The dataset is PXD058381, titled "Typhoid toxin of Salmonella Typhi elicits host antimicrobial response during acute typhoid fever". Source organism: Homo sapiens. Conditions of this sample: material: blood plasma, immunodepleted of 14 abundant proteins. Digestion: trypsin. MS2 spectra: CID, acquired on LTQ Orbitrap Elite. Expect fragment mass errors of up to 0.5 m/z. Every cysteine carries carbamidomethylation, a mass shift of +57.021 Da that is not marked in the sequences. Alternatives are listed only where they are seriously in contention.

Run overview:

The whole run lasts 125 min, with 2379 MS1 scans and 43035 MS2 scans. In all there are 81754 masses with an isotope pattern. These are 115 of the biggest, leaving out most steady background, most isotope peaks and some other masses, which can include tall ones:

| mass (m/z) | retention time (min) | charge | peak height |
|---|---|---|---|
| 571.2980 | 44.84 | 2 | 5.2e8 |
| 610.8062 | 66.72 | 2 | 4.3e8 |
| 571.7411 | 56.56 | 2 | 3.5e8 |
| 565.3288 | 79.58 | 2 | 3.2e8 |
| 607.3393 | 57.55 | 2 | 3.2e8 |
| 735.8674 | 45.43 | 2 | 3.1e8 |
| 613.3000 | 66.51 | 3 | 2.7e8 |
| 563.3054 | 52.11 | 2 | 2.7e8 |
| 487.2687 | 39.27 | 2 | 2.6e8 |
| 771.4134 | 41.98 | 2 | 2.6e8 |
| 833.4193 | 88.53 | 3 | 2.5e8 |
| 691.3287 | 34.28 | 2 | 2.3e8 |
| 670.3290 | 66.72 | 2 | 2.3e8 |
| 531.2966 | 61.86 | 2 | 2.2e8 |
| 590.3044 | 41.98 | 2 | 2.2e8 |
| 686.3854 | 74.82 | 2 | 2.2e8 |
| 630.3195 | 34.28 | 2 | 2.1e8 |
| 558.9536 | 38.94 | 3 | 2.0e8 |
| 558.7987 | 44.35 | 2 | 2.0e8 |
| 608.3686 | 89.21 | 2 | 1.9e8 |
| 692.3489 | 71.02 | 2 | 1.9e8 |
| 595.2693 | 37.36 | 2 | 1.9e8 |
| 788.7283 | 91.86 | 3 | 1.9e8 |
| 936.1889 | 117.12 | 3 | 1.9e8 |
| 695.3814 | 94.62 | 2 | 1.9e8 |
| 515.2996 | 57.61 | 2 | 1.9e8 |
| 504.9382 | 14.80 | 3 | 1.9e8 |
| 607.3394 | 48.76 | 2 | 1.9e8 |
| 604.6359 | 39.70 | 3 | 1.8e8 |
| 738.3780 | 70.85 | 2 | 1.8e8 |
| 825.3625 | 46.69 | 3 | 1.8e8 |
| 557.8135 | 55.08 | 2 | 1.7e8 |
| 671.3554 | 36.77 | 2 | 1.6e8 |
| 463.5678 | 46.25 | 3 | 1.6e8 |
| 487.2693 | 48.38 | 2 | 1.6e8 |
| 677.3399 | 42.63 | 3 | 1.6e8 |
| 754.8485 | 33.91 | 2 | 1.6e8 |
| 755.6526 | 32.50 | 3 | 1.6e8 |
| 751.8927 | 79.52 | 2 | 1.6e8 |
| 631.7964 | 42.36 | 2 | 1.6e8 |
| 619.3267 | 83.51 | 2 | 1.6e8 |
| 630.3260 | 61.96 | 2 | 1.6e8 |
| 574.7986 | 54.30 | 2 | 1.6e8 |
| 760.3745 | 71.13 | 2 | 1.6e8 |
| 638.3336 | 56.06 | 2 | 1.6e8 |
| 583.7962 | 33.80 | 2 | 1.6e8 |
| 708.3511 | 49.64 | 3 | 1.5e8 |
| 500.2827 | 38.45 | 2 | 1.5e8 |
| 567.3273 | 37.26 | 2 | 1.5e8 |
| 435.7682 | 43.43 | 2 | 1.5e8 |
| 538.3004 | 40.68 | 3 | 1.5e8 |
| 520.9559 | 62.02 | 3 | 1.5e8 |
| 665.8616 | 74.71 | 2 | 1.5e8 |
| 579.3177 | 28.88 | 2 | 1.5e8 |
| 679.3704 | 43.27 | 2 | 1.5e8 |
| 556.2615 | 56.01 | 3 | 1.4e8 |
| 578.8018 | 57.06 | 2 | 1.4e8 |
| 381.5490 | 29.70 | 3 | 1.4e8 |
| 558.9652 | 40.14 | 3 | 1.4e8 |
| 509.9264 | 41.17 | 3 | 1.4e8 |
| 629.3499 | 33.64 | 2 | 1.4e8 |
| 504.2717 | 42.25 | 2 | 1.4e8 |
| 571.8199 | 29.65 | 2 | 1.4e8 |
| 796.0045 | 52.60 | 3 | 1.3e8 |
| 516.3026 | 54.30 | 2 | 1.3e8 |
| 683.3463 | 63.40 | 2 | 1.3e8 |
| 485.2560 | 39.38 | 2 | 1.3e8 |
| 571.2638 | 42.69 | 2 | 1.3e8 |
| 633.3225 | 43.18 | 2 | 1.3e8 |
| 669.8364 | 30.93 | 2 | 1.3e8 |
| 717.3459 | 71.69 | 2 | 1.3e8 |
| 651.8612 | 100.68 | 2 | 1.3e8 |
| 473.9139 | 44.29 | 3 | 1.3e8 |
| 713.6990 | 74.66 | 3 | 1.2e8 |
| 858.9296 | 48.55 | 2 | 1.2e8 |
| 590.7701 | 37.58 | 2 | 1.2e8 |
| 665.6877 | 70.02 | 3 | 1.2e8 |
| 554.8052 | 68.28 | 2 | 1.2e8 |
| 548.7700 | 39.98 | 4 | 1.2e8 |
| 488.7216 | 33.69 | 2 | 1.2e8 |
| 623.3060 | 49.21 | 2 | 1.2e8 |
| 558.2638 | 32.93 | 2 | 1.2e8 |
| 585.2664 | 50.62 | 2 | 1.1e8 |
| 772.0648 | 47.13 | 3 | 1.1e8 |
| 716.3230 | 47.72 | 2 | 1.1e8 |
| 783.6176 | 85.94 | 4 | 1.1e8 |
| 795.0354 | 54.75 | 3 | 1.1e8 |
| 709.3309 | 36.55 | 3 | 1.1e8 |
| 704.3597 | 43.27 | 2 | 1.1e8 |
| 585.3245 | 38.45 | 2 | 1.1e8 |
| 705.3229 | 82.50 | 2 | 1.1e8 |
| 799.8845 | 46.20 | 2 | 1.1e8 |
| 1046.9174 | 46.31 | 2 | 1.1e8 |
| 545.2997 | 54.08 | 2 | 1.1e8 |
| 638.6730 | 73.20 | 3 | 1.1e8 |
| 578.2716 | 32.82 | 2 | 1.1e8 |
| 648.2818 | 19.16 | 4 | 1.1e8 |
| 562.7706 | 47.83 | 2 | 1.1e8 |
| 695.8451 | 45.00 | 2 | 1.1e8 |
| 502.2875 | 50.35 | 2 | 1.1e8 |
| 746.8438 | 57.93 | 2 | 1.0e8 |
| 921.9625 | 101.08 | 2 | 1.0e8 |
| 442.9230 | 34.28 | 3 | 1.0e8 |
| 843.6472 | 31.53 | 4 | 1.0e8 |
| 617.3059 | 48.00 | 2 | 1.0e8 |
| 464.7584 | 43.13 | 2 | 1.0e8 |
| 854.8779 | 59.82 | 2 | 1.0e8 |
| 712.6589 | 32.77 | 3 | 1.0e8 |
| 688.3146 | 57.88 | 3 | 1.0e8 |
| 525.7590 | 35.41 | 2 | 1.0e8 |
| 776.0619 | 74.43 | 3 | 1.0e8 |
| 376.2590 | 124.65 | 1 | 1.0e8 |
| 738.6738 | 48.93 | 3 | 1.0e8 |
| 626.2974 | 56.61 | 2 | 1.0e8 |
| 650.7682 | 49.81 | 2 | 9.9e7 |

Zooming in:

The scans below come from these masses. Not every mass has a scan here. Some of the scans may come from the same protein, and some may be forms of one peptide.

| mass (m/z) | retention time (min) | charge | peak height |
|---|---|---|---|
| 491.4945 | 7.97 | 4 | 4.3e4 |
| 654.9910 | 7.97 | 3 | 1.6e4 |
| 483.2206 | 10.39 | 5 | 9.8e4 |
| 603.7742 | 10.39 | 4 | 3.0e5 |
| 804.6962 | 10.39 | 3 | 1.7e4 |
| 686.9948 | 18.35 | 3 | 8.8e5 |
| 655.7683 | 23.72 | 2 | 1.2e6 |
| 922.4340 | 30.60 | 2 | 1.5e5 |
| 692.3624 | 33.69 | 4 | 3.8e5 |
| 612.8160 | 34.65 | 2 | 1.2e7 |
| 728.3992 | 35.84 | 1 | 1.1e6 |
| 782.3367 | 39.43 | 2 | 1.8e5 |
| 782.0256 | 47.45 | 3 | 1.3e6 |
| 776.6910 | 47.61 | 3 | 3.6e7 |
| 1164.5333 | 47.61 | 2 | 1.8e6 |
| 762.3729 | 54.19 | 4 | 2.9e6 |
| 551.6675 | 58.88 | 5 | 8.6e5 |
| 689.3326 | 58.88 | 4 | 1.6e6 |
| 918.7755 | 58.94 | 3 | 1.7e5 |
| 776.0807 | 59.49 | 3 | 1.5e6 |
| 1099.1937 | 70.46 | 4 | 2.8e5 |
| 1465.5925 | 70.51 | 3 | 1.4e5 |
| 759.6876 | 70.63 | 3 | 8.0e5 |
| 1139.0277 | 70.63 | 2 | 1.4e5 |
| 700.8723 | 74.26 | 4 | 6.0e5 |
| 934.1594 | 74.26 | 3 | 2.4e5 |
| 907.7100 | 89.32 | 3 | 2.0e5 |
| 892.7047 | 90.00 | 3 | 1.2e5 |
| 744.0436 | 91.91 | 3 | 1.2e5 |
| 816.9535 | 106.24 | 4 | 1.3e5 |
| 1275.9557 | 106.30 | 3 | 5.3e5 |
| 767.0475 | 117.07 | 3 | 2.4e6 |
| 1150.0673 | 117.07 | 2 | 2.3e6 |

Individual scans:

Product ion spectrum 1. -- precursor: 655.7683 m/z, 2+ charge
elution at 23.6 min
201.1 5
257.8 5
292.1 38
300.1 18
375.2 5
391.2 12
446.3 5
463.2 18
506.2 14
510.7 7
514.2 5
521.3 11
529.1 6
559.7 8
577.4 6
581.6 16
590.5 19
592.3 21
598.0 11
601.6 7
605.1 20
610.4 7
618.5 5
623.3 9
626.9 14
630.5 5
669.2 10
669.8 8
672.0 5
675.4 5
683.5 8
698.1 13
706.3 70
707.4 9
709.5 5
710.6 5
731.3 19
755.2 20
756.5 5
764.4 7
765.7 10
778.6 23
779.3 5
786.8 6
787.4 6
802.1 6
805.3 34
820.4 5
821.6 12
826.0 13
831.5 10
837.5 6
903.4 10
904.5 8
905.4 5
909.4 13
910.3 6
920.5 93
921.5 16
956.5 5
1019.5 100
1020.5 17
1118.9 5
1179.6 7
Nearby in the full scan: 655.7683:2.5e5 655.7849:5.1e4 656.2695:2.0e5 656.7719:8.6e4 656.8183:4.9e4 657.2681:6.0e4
Peaks accounted for:
1019.5  y8+
920.5  y7+
706.3  y5+
292.1  b2+
805.3  y6+
592.3  y4+
605.1  b5+
590.5  y9++
463.2  y3+
1020.5  y8+ M+1
921.5  y7+ M+1
506.2  b4+
391.2  b3+
903.4  y7-NH3+
707.4  y5+ M+1
1179.6  y9+
787.4  y6-H2O+
446.3  y3-NH3+
820.4  a7+
Best match: MCVDVNECQR
Chance of being right: 0.99

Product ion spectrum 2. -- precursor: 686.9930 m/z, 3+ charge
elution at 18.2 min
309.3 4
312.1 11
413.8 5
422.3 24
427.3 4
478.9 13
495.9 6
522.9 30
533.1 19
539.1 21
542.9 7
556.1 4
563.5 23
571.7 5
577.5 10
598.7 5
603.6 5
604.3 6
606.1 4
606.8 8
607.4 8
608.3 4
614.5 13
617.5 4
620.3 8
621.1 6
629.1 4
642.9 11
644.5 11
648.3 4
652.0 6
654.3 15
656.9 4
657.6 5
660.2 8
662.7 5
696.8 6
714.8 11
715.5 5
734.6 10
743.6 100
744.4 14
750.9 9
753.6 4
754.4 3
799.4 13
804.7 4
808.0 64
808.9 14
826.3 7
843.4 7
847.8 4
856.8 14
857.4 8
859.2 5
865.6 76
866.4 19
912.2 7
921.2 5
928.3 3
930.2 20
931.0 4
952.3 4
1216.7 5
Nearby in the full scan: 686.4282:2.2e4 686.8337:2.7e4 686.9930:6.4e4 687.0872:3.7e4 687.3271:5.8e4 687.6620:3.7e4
Peaks accounted for:
743.6  y13++
865.6  y15++
808.0  y14++ or b15++
422.3  y7++
539.1  y14+++
930.2  y16++
654.3  y17+++
478.9  y8++
714.8  y12++
312.1  b3-H2O+
734.6  y13-H2O++
577.5  y15+++
620.3  y16+++
606.8  y10++
542.9  y9++
843.4  y7+
657.6  b12++
1216.7  b11+
309.3  y5++
617.5  y5+
Best match: [Formyl]-ATEDEGSEQKIPEATNRR
Chance of being right: 0.75
Other possibilities: AT[Formyl]EDEGSEQKIPEATNRR, 0.10
The doubt is over which residue is modified.

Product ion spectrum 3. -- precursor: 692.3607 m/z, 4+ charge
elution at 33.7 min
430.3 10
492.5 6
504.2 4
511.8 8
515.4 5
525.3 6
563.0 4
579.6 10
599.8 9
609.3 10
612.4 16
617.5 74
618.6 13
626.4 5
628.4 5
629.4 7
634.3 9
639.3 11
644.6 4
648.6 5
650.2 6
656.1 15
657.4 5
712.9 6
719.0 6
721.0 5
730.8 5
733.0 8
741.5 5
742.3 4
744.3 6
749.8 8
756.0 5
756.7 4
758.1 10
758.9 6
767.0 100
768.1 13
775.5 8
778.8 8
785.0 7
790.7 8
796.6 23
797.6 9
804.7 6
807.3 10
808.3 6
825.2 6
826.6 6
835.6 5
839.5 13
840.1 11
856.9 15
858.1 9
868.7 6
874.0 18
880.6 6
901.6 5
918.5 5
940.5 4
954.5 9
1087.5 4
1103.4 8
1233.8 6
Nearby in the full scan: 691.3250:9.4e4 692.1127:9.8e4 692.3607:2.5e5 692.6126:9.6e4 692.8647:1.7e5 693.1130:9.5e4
Peaks accounted for:
767.0  y15++
617.5  b10++
796.6  y22+++
874.0  b24+++
856.9  b15++
839.5  y23+++
758.1  b13++ or y15-H2O++
807.3  b14++
430.3  y4+
954.5  y9+
629.4  y6+
626.4  y12++
Best match: YSKNILDRQDPPSVVVTSHQAPGEK isolated at M+1
Chance of being right: 0.90

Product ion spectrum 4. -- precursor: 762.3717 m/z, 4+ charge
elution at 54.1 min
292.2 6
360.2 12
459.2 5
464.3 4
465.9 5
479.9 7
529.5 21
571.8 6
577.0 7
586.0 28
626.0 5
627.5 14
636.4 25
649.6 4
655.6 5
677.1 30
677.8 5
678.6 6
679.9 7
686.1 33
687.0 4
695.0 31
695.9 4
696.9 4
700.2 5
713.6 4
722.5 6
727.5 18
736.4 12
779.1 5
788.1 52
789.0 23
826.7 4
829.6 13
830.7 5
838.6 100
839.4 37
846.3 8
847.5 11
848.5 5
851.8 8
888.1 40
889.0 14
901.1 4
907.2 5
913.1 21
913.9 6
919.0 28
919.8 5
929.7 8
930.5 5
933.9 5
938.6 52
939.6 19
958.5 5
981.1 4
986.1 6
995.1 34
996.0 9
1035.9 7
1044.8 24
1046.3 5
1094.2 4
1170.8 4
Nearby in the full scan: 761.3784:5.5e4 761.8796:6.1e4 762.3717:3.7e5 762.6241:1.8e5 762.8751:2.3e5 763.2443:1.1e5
Peaks accounted for:
838.6  y13++
938.6  y15++
788.1  y12++
888.1  y14++
995.1  y16++
686.1  b12++
695.0  y10++
677.1  b12-H2O++
919.0  y23+++
586.0  b10++ or b16+++
636.4  b11++
1044.8  y17++
529.5  b9++
727.5  b13-H2O++
627.5  b11-H2O++
829.6  b15++ or y13-H2O++
736.4  b13++
847.5  y6+
292.2  b2+
848.5  y6+ M+1
958.5  b8+
1170.8  b10+
1094.2  y18++
Best match: YKAEEHTVVLTVTGEPCHFPFQYHR isolated at M+1
Chance of being right: 0.90

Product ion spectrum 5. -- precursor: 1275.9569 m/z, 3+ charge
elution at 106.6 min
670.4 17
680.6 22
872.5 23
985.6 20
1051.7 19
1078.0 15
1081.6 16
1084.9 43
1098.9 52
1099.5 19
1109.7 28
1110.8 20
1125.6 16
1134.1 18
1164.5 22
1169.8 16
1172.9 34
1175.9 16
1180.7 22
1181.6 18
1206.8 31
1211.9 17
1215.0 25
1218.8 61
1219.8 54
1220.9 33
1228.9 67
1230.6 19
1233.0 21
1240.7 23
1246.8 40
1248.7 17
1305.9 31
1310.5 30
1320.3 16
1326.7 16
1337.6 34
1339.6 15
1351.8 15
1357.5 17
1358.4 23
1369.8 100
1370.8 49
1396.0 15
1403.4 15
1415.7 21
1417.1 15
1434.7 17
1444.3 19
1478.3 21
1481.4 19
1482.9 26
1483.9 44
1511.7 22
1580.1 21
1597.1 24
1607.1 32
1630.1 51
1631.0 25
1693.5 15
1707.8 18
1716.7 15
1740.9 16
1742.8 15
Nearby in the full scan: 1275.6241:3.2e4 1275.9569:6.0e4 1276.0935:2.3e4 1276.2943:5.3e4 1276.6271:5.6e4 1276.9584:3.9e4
Peaks accounted for:
1369.8  y13+
1228.9  b21++
1098.9  b19++
1630.1  y15+
1370.8  y13+ M+1
1483.9  y27++
1607.1  b29++
1109.7  b9+
1482.9  y14+
1631.0  y15+ M+1
872.5  y8+
1180.7  b10+
985.6  y9+
1110.8  b9+ M+1
1181.6  b10+ M+1
1351.8  y13-H2O+
Best match: FATTFYQHLADSKNDNDNIFLSPLSISTAFAM[Oxidation]TK isolated at M+1
Chance of being right: 0.80
Other possibilities: other, 0.20

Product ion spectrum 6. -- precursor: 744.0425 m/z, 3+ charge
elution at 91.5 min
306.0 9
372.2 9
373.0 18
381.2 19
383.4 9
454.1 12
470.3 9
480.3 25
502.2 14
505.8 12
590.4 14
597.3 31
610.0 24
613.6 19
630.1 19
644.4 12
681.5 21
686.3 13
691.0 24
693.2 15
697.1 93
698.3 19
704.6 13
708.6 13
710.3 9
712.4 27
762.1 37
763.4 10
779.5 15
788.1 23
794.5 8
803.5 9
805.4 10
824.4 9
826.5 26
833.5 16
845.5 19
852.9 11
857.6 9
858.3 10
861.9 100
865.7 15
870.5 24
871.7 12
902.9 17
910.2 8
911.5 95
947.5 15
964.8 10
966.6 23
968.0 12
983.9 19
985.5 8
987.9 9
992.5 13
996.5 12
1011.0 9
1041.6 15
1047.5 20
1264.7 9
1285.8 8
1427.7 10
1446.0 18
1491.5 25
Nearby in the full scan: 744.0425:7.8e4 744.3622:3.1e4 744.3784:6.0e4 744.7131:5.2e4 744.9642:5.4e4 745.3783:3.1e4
Peaks accounted for:
861.9  y15++
911.5  y16++
697.1  y19+++
762.1  y13++
826.5  y14++
480.3  a5+
966.6  y8+
381.2  a4+
502.2  y4+
708.6  b7+
704.6  y6+
686.3  y6-H2O+
996.5  y18++
968.0  y17++
1427.7  b13+
1264.7  b12+
803.5  y7+
Best match: [Formyl]-LPGIVAEGRDDLYVSDAFHK
Chance of being right: 0.80
Other possibilities: other, 0.20

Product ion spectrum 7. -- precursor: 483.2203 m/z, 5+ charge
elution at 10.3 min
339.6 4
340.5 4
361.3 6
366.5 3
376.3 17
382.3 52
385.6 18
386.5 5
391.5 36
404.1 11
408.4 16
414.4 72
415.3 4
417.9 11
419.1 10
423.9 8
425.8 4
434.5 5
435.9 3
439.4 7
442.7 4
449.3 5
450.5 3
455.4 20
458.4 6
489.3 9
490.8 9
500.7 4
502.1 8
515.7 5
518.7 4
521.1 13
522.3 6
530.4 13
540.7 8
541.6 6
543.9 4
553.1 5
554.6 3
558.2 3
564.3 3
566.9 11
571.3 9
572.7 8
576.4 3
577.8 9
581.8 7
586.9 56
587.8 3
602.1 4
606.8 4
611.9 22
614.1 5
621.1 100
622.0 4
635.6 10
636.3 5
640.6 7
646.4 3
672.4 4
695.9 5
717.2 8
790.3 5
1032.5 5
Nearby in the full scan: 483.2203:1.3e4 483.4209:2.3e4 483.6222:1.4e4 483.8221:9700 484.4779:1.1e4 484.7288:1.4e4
Peaks accounted for:
621.1  y10++
414.4  y10+++
586.9  b10++
391.5  b10+++
611.9  y10-H2O++
455.4  y7++
530.4  b9++
635.6  b11++
577.8  b10-H2O++
490.8  y8++
717.2  b12++
790.3  y6-H2O+
Best match: MATHQKDCSLPYATESKECR
Chance of being right: 0.90

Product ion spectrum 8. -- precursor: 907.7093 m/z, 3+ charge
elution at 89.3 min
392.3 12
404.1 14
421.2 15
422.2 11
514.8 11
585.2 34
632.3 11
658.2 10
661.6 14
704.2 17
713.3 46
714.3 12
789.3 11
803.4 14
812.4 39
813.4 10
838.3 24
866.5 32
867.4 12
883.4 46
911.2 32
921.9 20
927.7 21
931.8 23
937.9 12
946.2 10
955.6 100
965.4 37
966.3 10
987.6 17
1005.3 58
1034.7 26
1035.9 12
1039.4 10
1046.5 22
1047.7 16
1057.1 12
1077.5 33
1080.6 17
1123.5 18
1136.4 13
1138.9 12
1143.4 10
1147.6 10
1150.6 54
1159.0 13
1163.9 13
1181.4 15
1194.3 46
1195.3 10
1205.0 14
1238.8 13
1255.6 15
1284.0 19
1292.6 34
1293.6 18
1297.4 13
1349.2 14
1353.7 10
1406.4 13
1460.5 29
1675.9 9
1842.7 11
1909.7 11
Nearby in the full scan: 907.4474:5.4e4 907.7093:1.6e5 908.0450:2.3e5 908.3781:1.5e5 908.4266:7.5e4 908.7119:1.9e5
Peaks accounted for:
955.6  b16++
1005.3  b17++
1150.6  b19++
713.3  y5+
883.4  y7+
1194.3  b20++
812.4  y6+
965.4  b8+
585.2  y4+
838.3  b14++ or a7+
1046.5  y8+
1080.6  b9+
1047.7  y8+ M+1
1181.4  b10+
803.4  y19+++
404.1  y3-H2O+
714.3  y5+ M+1
422.2  y3+
1909.7  b16+
1147.6  y9+
813.4  y6+ M+1
966.3  b8+ M+1
Best match: [Formyl]-GNDDHWIVDTDYDTYAVQYSCR
Chance of being right: 0.90

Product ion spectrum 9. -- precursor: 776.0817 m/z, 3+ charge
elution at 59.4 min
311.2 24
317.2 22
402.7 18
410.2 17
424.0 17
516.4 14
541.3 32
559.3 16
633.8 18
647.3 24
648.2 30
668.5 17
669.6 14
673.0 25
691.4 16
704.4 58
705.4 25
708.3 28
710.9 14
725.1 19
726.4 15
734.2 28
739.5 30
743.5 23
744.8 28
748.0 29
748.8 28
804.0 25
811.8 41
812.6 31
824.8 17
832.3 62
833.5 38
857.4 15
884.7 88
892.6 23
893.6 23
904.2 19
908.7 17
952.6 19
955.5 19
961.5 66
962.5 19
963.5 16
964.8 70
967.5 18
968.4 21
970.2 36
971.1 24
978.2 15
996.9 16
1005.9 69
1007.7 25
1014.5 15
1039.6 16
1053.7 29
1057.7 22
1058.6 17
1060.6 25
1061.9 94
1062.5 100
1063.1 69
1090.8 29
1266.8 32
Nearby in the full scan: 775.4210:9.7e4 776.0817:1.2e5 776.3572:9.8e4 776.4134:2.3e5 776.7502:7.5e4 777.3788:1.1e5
Peaks accounted for:
1062.5  b21++
884.7  y18++
964.8  y19++
1005.9  b20++
961.5  y10+
832.3  y9+
704.4  y7+
811.8  b16++
833.5  y9+ M+1
970.2  b19++
541.3  b5-H2O+
1266.8  b12+
748.0  b14++
1090.8  b22++
1060.6  y11+
705.4  y7+ M+1
647.3  y6+
1057.7  y21++
317.2  y3+
968.4  b9-NH3+
962.5  y10+ M+1
967.5  b9-H2O+
633.8  b12++
559.3  b5+
1014.5  y20++
857.4  b8+
516.4  y5+
Best match: VLSVCPSNKPAIVEAGGMQALGK
Chance of being right: 0.99

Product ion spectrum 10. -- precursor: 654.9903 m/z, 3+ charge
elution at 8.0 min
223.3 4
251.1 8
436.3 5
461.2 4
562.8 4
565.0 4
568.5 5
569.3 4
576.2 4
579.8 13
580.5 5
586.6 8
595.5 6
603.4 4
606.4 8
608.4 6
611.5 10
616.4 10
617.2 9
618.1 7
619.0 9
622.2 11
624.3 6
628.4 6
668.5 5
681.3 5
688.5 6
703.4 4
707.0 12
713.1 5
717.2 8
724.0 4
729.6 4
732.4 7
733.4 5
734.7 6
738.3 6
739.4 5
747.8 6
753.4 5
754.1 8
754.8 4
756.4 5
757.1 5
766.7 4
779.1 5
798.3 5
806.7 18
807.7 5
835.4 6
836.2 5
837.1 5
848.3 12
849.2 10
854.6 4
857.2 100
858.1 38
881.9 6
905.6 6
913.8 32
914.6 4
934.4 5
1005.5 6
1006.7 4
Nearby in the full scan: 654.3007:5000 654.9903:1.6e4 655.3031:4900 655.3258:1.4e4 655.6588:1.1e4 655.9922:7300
Peaks accounted for:
857.2  y15++
913.8  y16++
806.7  y14++
579.8  b10++
848.3  y15-H2O++ or y15-NH3++
616.4  y11++
251.1  b2+
754.1  y13-H2O++
732.4  b6+
1005.5  y9+
934.4  y8+
603.4  y5+
1006.7  y9+ M+1
223.3  a2+
Best match: HLTSRHPEAEMAQNSVR
Chance of being right: 0.95

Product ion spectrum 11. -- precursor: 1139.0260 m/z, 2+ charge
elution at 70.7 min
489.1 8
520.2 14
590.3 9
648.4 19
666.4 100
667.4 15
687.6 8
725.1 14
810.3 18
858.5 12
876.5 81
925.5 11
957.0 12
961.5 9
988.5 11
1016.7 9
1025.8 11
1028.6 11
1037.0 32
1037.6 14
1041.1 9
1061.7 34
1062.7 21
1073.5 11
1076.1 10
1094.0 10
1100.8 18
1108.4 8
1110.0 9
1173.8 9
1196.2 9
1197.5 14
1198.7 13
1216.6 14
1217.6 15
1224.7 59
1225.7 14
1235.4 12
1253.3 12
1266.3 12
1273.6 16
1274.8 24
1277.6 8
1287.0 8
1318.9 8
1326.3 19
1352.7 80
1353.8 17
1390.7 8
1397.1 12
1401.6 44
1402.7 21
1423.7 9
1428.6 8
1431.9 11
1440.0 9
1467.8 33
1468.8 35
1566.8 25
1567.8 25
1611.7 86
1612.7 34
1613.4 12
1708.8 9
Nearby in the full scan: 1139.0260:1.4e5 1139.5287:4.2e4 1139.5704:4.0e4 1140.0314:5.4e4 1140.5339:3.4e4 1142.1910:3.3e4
Peaks accounted for:
666.4  y6+
1611.7  b13+
876.5  y8+
1352.7  y12+
1224.7  y11+
1401.6  b11+
1468.8  y13+ M+1
1612.7  b13+ M+1
1061.7  y10+
1467.8  y13+
1037.0  y17++
1567.8  y14+ M+1
1566.8  y14+
1062.7  y10+ M+1
1402.7  b11+ M+1
648.4  y6-H2O+
810.3  b6+
1353.8  y12+ M+1
1273.6  b10+
667.4  y6+ M+1
1225.7  y11+ M+1
1216.6  b9+
858.5  y8-H2O+
957.0  y16++
925.5  b7+
1708.8  b14+
Best match: GFCWCVDKYGQPLPGYTTK
Chance of being right: 0.99

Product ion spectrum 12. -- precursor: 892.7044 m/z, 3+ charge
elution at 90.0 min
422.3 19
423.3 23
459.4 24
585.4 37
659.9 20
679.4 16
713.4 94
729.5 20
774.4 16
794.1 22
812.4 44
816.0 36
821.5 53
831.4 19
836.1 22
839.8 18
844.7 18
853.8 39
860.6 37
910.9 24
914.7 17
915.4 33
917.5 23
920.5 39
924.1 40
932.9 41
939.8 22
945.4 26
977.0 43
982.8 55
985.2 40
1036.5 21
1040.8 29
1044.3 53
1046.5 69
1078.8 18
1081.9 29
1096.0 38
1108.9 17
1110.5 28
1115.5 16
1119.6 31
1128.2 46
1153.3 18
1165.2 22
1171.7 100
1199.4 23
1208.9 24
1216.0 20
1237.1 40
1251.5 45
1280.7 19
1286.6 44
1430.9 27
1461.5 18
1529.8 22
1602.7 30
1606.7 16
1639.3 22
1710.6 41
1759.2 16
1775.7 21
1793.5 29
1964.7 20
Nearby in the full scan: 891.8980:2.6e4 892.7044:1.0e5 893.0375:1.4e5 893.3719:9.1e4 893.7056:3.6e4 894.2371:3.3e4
Compared with scan 8, this peptide measures about 45.01 Da lighter. Shared peaks include scan 8's y3+, y4+, y5+, y6+ and y8+. Shifted by that mass, divided by the ion's charge: that scan's b8+ to 920.5, b16++ to 932.9, b17++ to 982.8, b19++ to 1128.2, b20++ to 1171.7.
Peaks accounted for:
1171.7  b20++
713.4  y5+
1046.5  y8+
982.8  b17++
821.5  y13++
1128.2  b19++
1251.5  b21++ or b11+
812.4  y6+
932.9  b16++
985.2  y16++
924.1  b16-H2O++
920.5  b8+
585.4  y4+
816.0  b14++
1775.7  b15-H2O+
422.3  y3+
Best match: GN[Ammonia-loss]DDHWIVDTDYDTYAVQYSCR
Chance of being right: 0.65
Other possibilities: other, 0.35

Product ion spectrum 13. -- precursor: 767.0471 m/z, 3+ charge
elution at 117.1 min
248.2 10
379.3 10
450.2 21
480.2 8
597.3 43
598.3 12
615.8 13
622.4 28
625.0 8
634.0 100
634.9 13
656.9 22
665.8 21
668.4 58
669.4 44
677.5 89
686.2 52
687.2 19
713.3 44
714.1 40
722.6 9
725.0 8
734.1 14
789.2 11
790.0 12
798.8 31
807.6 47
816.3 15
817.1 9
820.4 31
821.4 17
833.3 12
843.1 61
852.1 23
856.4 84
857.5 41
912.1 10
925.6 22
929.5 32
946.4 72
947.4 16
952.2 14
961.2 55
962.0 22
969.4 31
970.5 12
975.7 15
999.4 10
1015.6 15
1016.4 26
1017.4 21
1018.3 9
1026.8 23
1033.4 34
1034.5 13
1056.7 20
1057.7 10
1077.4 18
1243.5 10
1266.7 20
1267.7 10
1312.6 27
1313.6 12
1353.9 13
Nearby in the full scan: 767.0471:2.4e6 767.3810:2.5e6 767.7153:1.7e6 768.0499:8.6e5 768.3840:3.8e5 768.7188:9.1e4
Peaks accounted for:
634.0  y12++
677.5  y13++
856.4  y8+
946.4  b8+
843.1  b16-H2O++
668.4  y6+
961.2  b18++
686.2  b6+
807.6  y15++
713.3  b13-H2O++
597.3  y5+
857.5  y8+ M+1
1033.4  b9+
969.4  y9+
622.4  b11++
1016.4  b9-NH3+
852.1  b16++
925.6  b17++
656.9  b12-H2O++
450.2  y4+
665.8  b12++
1017.4  b9-NH3+ M+1
1266.7  y12+
687.2  b6+ M+1
947.4  b8+ M+1
816.3  b7-NH3+ or b15++
952.2  b18-H2O++
734.1  y14++
1034.5  b9+ M+1
833.3  b7+
598.3  y5+ M+1
970.5  y9+ M+1
379.3  y3+
912.1  y17-H2O++
1267.7  y12+ M+1
1243.5  b11+
248.2  y2+
722.6  b13++
625.0  y12-H2O++
725.0  y14-H2O++
Best match: NDNDNIFLSPLSISTAFAMTK
Chance of being right: 0.99

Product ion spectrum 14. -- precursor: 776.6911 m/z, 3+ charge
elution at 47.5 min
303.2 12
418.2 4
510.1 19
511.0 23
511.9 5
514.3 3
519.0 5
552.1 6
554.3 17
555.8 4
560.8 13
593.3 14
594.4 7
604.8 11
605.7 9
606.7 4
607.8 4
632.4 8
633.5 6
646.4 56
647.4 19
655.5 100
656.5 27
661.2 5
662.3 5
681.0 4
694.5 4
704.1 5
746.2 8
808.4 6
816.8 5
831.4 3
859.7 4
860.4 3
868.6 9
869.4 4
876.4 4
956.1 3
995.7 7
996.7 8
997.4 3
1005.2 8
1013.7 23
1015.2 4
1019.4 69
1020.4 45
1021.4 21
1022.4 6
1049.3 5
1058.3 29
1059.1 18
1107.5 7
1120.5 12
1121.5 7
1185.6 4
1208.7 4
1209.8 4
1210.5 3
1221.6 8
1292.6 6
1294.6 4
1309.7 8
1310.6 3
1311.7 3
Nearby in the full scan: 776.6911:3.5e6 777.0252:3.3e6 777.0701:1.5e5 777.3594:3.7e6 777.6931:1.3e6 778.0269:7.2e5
Peaks accounted for:
655.5  b12++
1019.4  y8+
646.4  b12-H2O++
1020.4  y8+ M+1
1058.3  y18++
1013.7  b18++
554.3  b10++
593.3  b6+
560.8  y9++
1120.5  y9+
303.2  y2+
604.8  b11++
868.6  y14++
1221.6  y10+
1309.7  b12+
1121.5  y9+ M+1
1107.5  b10+
808.4  y6+
1292.6  y11+
704.1  b13++
519.0  b9++
1208.7  b11+
418.2  y3+
876.4  b8+
1209.8  b11+ M+1
956.1  b17++
1310.6  b12+ M+1
Best match: GRPGPQPWCATTPNFDQDQR
Chance of being right: 0.99

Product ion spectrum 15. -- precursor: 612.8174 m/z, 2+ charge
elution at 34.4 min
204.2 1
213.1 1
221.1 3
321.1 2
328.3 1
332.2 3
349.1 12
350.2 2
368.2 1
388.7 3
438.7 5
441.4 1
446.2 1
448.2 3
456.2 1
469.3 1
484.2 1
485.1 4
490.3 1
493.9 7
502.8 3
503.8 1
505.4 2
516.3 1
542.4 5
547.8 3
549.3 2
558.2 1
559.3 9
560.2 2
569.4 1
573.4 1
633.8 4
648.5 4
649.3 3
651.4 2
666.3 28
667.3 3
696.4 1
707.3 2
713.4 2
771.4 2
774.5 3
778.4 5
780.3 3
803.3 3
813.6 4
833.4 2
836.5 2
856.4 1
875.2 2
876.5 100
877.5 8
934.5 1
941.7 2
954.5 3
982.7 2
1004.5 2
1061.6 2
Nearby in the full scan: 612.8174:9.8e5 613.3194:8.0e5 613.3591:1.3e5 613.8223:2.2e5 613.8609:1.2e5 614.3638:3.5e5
Compared with scan 11, this peptide measures about 1052.42 Da lighter. Recurring here: that scan's y6+ and y8+. Shifted by that mass: that scan's b10+ to 221.1 (b2+ here), b13+ to 559.3 (b5+ here).
Peaks accounted for:
876.5  y8+
666.3  y6+
349.1  b3+ or y3+
559.3  b5+
877.5  y8+ M+1
542.4  b5-NH3+
438.7  y8++
648.5  y6-H2O+
667.3  y6+ M+1
221.1  b2+
502.8  y9++
1004.5  y9+
560.2  b5+ M+1
Best match: YGQPLPGYTTK
Chance of being right: 0.99

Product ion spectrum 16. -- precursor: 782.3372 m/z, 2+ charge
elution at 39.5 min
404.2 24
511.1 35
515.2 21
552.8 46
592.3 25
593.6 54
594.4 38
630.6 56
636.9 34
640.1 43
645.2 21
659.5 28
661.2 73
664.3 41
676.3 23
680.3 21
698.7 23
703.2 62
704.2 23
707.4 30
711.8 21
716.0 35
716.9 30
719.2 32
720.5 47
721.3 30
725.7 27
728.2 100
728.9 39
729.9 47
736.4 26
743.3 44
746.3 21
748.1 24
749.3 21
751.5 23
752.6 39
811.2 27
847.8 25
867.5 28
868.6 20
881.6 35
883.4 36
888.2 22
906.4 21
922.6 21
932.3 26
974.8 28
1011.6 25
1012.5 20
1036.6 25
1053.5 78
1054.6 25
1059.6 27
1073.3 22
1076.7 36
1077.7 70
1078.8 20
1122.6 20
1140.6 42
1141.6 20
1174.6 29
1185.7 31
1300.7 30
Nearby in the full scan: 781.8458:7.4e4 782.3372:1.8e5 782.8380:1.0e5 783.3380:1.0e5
Peaks accounted for:
1053.5  b9+
661.2  y12++
640.1  y6+
1140.6  b10+
664.3  b5-NH3+
752.6  b6+
883.4  y9+
511.1  y5+
1300.7  b11+
1174.6  y11+
867.5  b7+
1036.6  b9-NH3+
1011.6  y10+
1054.6  b9+ M+1
906.4  b8-H2O+
1012.5  y10+ M+1
868.6  b7+ M+1
1122.6  b10-H2O+
1141.6  b10+ M+1
Best match: ELFYKADGESCSAS
Chance of being right: 0.99

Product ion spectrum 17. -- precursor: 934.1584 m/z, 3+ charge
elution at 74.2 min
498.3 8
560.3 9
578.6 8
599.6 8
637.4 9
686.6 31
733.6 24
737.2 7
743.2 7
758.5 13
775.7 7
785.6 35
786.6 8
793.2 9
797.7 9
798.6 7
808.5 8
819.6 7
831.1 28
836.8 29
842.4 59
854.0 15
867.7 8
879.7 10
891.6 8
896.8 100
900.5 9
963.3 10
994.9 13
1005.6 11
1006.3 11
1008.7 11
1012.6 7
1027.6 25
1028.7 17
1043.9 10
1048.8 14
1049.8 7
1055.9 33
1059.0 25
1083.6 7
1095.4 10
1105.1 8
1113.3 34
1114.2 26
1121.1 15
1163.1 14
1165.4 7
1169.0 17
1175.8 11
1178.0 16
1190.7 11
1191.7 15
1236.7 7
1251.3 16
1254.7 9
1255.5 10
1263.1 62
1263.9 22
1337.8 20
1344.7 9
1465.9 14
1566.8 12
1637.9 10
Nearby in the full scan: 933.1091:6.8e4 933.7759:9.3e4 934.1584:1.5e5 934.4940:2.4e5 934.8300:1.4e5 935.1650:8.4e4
Peaks accounted for:
896.8  y23+++
1263.1  y22++
842.4  y22+++
785.6  y7+
1113.3  y19++
1055.9  y18++
686.6  y6+
1027.6  y9+
733.6  y12++
1337.8  y11+
1028.7  y9+ M+1
1191.7  b21-H2O++
854.0  y14++
1465.9  y12+
1008.7  b17++
1190.7  y10+
797.7  y13++
599.6  y5+
498.3  y4+
786.6  y7+ M+1
Best match: IYGNQDTSSQLKKFYNQVSTPLLR
Chance of being right: 0.99

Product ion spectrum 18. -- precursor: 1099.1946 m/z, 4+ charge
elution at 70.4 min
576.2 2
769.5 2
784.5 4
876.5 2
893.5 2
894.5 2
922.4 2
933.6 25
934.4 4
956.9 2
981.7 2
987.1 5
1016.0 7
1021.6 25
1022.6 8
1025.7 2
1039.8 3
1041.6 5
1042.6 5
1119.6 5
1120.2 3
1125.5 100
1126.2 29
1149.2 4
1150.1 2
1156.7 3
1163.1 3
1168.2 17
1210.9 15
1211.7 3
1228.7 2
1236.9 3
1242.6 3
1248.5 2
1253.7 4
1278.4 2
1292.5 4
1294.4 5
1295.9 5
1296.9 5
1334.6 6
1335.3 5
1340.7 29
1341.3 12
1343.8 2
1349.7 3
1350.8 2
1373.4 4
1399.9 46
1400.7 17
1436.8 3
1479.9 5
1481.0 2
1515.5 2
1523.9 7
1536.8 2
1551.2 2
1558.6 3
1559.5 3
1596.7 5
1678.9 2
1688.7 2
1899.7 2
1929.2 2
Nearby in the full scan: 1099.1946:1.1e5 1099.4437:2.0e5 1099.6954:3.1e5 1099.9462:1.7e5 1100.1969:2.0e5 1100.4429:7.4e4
Peaks accounted for:
1125.5  y28+++
1399.9  y23++
1021.6  b9+
933.6  b8-NH3+ or y23+++
1168.2  y30+++
1210.9  y31+++
1022.6  b9+ M+1
1016.0  y25+++
1596.7  b14+
1041.6  y17++
784.5  y6+
1253.7  y32+++
1558.6  y26++
1236.9  y20++
1436.8  b13+
1156.7  y19++
1349.7  b12+
1350.8  b12+ M+1
893.5  b7+
1536.8  y12+
Best match: LYVPYEQGAPCASCPDNCDDGLCTNGCKYEDLYSNCK
Chance of being right: 0.98

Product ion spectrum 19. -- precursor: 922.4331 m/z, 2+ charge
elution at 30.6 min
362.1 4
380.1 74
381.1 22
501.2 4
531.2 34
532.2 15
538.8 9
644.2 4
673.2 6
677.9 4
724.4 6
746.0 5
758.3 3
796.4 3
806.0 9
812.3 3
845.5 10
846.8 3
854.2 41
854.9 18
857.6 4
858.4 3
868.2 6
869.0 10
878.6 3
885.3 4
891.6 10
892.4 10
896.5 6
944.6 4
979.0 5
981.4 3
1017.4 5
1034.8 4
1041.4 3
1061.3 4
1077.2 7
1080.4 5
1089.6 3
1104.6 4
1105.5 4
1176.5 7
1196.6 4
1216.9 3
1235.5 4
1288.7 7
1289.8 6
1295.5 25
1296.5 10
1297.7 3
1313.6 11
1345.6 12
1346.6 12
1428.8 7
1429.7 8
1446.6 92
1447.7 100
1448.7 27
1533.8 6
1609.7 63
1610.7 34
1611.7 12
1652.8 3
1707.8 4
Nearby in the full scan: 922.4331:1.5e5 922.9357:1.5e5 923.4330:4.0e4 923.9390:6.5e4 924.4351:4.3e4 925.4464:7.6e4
Peaks accounted for:
1447.7  y13+ M+1
1446.6  y13+
380.1  b3-H2O+
1609.7  y14+
854.2  y15++
531.2  y4+
1610.7  y14+ M+1
1295.5  b12-H2O+
381.1  b3-H2O+ M+1
532.2  y4+ M+1
1345.6  y12+
1346.6  y12+ M+1
1313.6  b12+
1296.5  b12-H2O+ M+1
1288.7  y11+
1289.8  y11+ M+1
1104.6  y9+
944.6  y8+
1196.6  b11-H2O+
796.4  y14-H2O++
1652.8  b15-NH3+
Best match: HPYTGPSCSQVVPVCR
Chance of being right: 0.99

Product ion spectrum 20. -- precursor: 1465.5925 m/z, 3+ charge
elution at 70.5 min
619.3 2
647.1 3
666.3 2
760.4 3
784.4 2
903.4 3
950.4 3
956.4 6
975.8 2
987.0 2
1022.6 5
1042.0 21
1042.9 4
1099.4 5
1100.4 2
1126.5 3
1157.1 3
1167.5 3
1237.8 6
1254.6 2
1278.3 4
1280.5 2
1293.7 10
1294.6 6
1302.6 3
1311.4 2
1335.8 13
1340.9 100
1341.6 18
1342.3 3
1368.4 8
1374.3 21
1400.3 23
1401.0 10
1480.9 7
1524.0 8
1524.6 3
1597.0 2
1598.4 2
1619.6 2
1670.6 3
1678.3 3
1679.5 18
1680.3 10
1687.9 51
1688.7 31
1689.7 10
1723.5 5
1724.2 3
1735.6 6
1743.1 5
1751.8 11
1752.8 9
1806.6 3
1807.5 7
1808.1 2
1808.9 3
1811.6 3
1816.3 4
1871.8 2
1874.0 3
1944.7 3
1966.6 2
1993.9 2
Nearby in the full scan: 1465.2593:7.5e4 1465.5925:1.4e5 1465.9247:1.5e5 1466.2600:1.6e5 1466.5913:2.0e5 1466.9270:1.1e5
Peaks accounted for:
1340.9  y34+++
1687.9  y28++
1400.3  y23++
1042.0  b18++ or y17++
1751.8  y30++
1293.7  y21++
1524.0  y25++
1808.9  b16+
950.4  b8+
784.4  y6+
Best match: LYVPYEQGAPCASCPDNCDDGLCTN[Deamidated]GCKYEDLYSNCK
Chance of being right: 0.85
Other possibilities: other, 0.15

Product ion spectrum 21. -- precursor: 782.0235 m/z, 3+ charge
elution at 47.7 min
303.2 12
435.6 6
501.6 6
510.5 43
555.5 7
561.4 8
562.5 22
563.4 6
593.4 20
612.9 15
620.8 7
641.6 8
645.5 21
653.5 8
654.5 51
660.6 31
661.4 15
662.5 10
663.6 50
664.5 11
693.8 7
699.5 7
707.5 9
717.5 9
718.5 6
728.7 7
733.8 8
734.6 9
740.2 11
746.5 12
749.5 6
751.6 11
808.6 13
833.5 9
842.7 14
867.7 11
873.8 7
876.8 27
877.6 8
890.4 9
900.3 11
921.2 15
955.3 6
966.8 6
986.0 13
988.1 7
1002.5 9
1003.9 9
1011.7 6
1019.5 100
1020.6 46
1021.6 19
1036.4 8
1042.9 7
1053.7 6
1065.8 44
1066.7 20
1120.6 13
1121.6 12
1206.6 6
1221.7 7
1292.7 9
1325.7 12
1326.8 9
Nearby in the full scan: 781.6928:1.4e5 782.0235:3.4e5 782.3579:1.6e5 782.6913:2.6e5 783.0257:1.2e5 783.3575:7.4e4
Peaks accounted for:
1019.5  y8+
654.5  b12-H2O++
663.6  b12++
1020.6  y8+ M+1
1065.8  y18++
510.5  y8++
876.8  y14++
562.5  b10++
593.4  b6+
612.9  b11++
661.4  y5+
842.7  b15++
1120.6  y9+
303.2  y2+
1325.7  b12+
900.3  b16++
867.7  y14-H2O++
1002.5  y8-NH3+
1292.7  y11+
1326.8  b12+ M+1
833.5  b15-H2O++
1221.7  y10+
1206.6  b11-H2O+
Best match: GRPGPQPW[Oxidation]CATTPNFDQDQR
Chance of being right: 0.50
Other possibilities: GRPGPQP[Oxidation]WCATTPNFDQDQR, 0.10; GRP[Oxidation]GPQPWCATTPNFDQDQR, 0.10; other, 0.30
The doubt is over which residue is modified.

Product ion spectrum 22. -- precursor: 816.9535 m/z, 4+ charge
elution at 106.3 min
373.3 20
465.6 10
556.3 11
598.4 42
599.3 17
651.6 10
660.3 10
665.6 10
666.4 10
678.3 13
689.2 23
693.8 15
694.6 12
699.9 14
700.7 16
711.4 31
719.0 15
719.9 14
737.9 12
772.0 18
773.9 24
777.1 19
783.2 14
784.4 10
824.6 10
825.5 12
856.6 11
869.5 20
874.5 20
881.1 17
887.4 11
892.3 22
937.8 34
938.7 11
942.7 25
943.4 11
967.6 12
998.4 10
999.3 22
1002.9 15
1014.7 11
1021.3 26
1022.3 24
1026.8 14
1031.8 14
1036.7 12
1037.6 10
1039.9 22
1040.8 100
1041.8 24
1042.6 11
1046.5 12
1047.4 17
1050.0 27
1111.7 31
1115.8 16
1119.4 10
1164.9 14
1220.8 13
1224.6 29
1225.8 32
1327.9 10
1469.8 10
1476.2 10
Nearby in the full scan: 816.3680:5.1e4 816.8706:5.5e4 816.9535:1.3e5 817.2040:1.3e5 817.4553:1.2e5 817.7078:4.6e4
Peaks accounted for:
598.4  y5+
937.8  y8+
711.4  y6+
1111.7  b10+
1224.6  b11+
1021.3  y18++
942.7  b17++
999.3  b18++
869.5  b8+
373.3  y3+
599.3  y5+ M+1
1164.9  b21++
1036.7  y9+
938.7  y8+ M+1
556.3  b10++
824.6  y7+
1037.6  y9+ M+1
Best match: [Formyl]-RVAEGTQVLELPFKGDDITMVLILPKPEK
Chance of being right: 0.55
Other possibilities: RVAEGT[Formyl]QVLELPFKGDDITMVLILPKPEK, 0.05; other, 0.40
The doubt is over which residue is modified.

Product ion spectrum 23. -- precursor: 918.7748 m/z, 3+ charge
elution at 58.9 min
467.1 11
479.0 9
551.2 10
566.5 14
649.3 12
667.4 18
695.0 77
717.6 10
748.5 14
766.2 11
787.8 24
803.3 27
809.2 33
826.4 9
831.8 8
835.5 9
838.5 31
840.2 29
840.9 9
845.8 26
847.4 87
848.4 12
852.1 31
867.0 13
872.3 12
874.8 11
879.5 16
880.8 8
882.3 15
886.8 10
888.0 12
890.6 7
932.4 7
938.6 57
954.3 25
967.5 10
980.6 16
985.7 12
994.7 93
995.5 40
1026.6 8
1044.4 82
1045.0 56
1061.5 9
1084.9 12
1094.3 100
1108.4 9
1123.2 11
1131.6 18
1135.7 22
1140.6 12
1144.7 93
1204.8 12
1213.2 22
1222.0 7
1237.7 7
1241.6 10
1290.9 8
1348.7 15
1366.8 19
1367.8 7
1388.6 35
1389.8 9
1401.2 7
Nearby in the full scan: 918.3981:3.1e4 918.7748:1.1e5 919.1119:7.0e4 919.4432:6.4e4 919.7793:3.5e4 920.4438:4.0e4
Peaks accounted for:
1094.3  y18++
994.7  y7+
1144.7  y19++
847.4  y6+
1044.4  y17++
695.0  y10++
938.6  y15++
995.5  y7+ M+1
1388.6  y10+
809.2  y20+++
838.5  y13++
852.1  y21+++
954.3  b17++
787.8  y12++
1213.2  y20++ or b21-H2O++
1366.8  b13+
1131.6  y8+
667.4  b6+
980.6  b9+
879.5  b8+
1348.7  b13-H2O+
748.5  b7-H2O+
566.5  y8++
1140.6  b20++
649.3  b6-H2O+
848.4  y6+ M+1
888.0  y14++
467.1  b4+
1061.5  b10-H2O+
1389.8  y10+ M+1
880.8  b16++
1290.9  b22++
1367.8  b13+ M+1
1237.7  b12+
1222.0  b21++
Best match: AEEHTVVLTVTGEPCHFPFQYHR
Chance of being right: 0.99

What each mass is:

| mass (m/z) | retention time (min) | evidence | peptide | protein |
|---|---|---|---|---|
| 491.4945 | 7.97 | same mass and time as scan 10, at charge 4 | HLTSRHPEAEMAQNSVR | JUP |
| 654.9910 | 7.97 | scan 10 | HLTSRHPEAEMAQNSVR | JUP |
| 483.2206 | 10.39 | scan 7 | MATHQKDCSLPYATESKECR | FBLN1 |
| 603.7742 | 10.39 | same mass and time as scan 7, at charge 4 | MATHQKDCSLPYATESKECR | FBLN1 |
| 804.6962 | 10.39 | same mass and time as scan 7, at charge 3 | MATHQKDCSLPYATESKECR | FBLN1 |
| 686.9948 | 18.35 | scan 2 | [Formyl]-ATEDEGSEQKIPEATNRR (site uncertain) | SERPINC1 |
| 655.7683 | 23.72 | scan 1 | MCVDVNECQR | FBLN1 |
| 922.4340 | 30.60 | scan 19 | HPYTGPSCSQVVPVCR | HABP2 |
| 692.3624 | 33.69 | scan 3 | YSKNILDRQDPPSVVVTSHQAPGEK isolated at M+1 | AZGP1 |
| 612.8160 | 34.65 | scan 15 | YGQPLPGYTTK | IGFBP3 |
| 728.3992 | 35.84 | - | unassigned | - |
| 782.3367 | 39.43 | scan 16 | ELFYKADGESCSAS | SERPINC1 |
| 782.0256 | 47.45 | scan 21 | GRPGPQPW[Oxidation]CATTPNFDQDQR (only a guess) | F12, if the peptide is right |
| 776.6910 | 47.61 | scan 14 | GRPGPQPWCATTPNFDQDQR | F12 |
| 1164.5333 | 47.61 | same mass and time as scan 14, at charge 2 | GRPGPQPWCATTPNFDQDQR | F12 |
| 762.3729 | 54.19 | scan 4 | YKAEEHTVVLTVTGEPCHFPFQYHR isolated at M+1 | F12 |
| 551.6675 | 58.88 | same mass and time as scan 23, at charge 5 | AEEHTVVLTVTGEPCHFPFQYHR | F12 |
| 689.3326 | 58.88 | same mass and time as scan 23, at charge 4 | AEEHTVVLTVTGEPCHFPFQYHR | F12 |
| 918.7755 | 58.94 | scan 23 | AEEHTVVLTVTGEPCHFPFQYHR | F12 |
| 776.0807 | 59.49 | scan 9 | VLSVCPSNKPAIVEAGGMQALGK | JUP |
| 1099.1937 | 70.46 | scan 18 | LYVPYEQGAPCASCPDNCDDGLCTNGCKYEDLYSNCK | CRISP3 |
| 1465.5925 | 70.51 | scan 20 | LYVPYEQGAPCASCPDNCDDGLCTN[Deamidated]GCKYEDLYSNCK | CRISP3 |
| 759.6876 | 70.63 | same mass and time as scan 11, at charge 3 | GFCWCVDKYGQPLPGYTTK | IGFBP3 |
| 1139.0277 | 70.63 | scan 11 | GFCWCVDKYGQPLPGYTTK | IGFBP3 |
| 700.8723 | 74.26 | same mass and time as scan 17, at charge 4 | IYGNQDTSSQLKKFYNQVSTPLLR | ITIH2 |
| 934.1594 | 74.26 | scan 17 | IYGNQDTSSQLKKFYNQVSTPLLR | ITIH2 |
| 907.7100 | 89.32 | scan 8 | [Formyl]-GNDDHWIVDTDYDTYAVQYSCR | RBP4 |
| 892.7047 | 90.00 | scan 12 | GN[Ammonia-loss]DDHWIVDTDYDTYAVQYSCR (uncertain) | RBP4, if the peptide is right |
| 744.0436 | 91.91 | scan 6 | [Formyl]-LPGIVAEGRDDLYVSDAFHK (uncertain) | SERPINC1, if the peptide is right |
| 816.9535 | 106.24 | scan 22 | [Formyl]-RVAEGTQVLELPFKGDDITMVLILPKPEK (uncertain) | SERPINC1, if the peptide is right |
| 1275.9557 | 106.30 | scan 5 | FATTFYQHLADSKNDNDNIFLSPLSISTAFAM[Oxidation]TK isolated at M+1 (uncertain) | SERPINC1, if the peptide is right |
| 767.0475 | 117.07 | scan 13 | NDNDNIFLSPLSISTAFAMTK | SERPINC1 |
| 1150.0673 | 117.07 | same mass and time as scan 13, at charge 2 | NDNDNIFLSPLSISTAFAMTK | SERPINC1 |

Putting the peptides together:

- Scans 1 and 7: 2 peptides of Fibulin-1 (FBLN1, P23142). These scans cover residues 43-62 and 396-405 of its 703 residues.
- Scans 2, 13 and 16: 3 peptides of Antithrombin-III (SERPINC1, P01008). These scans cover residues 62-79, 103-123 and 269-282 of its 464 residues. Scans 5, 6 and 22 may belong here too.
- Scans 4, 14 and 23: 3 peptides of Coagulation factor XII (F12, P00748). These scans cover residues 31-55 and 65-84 of its 615 residues. Scan 21 may belong here too.
- Scans 9 and 10: 2 peptides of Junction plakoglobin (JUP, P14923). These scans cover residues 337-359 and 461-477 of its 745 residues.
- Scans 11 and 15: 2 peptides of Insulin-like growth factor-binding protein 3 (IGFBP3, P17936). These scans cover residues 260-278 of its 291 residues.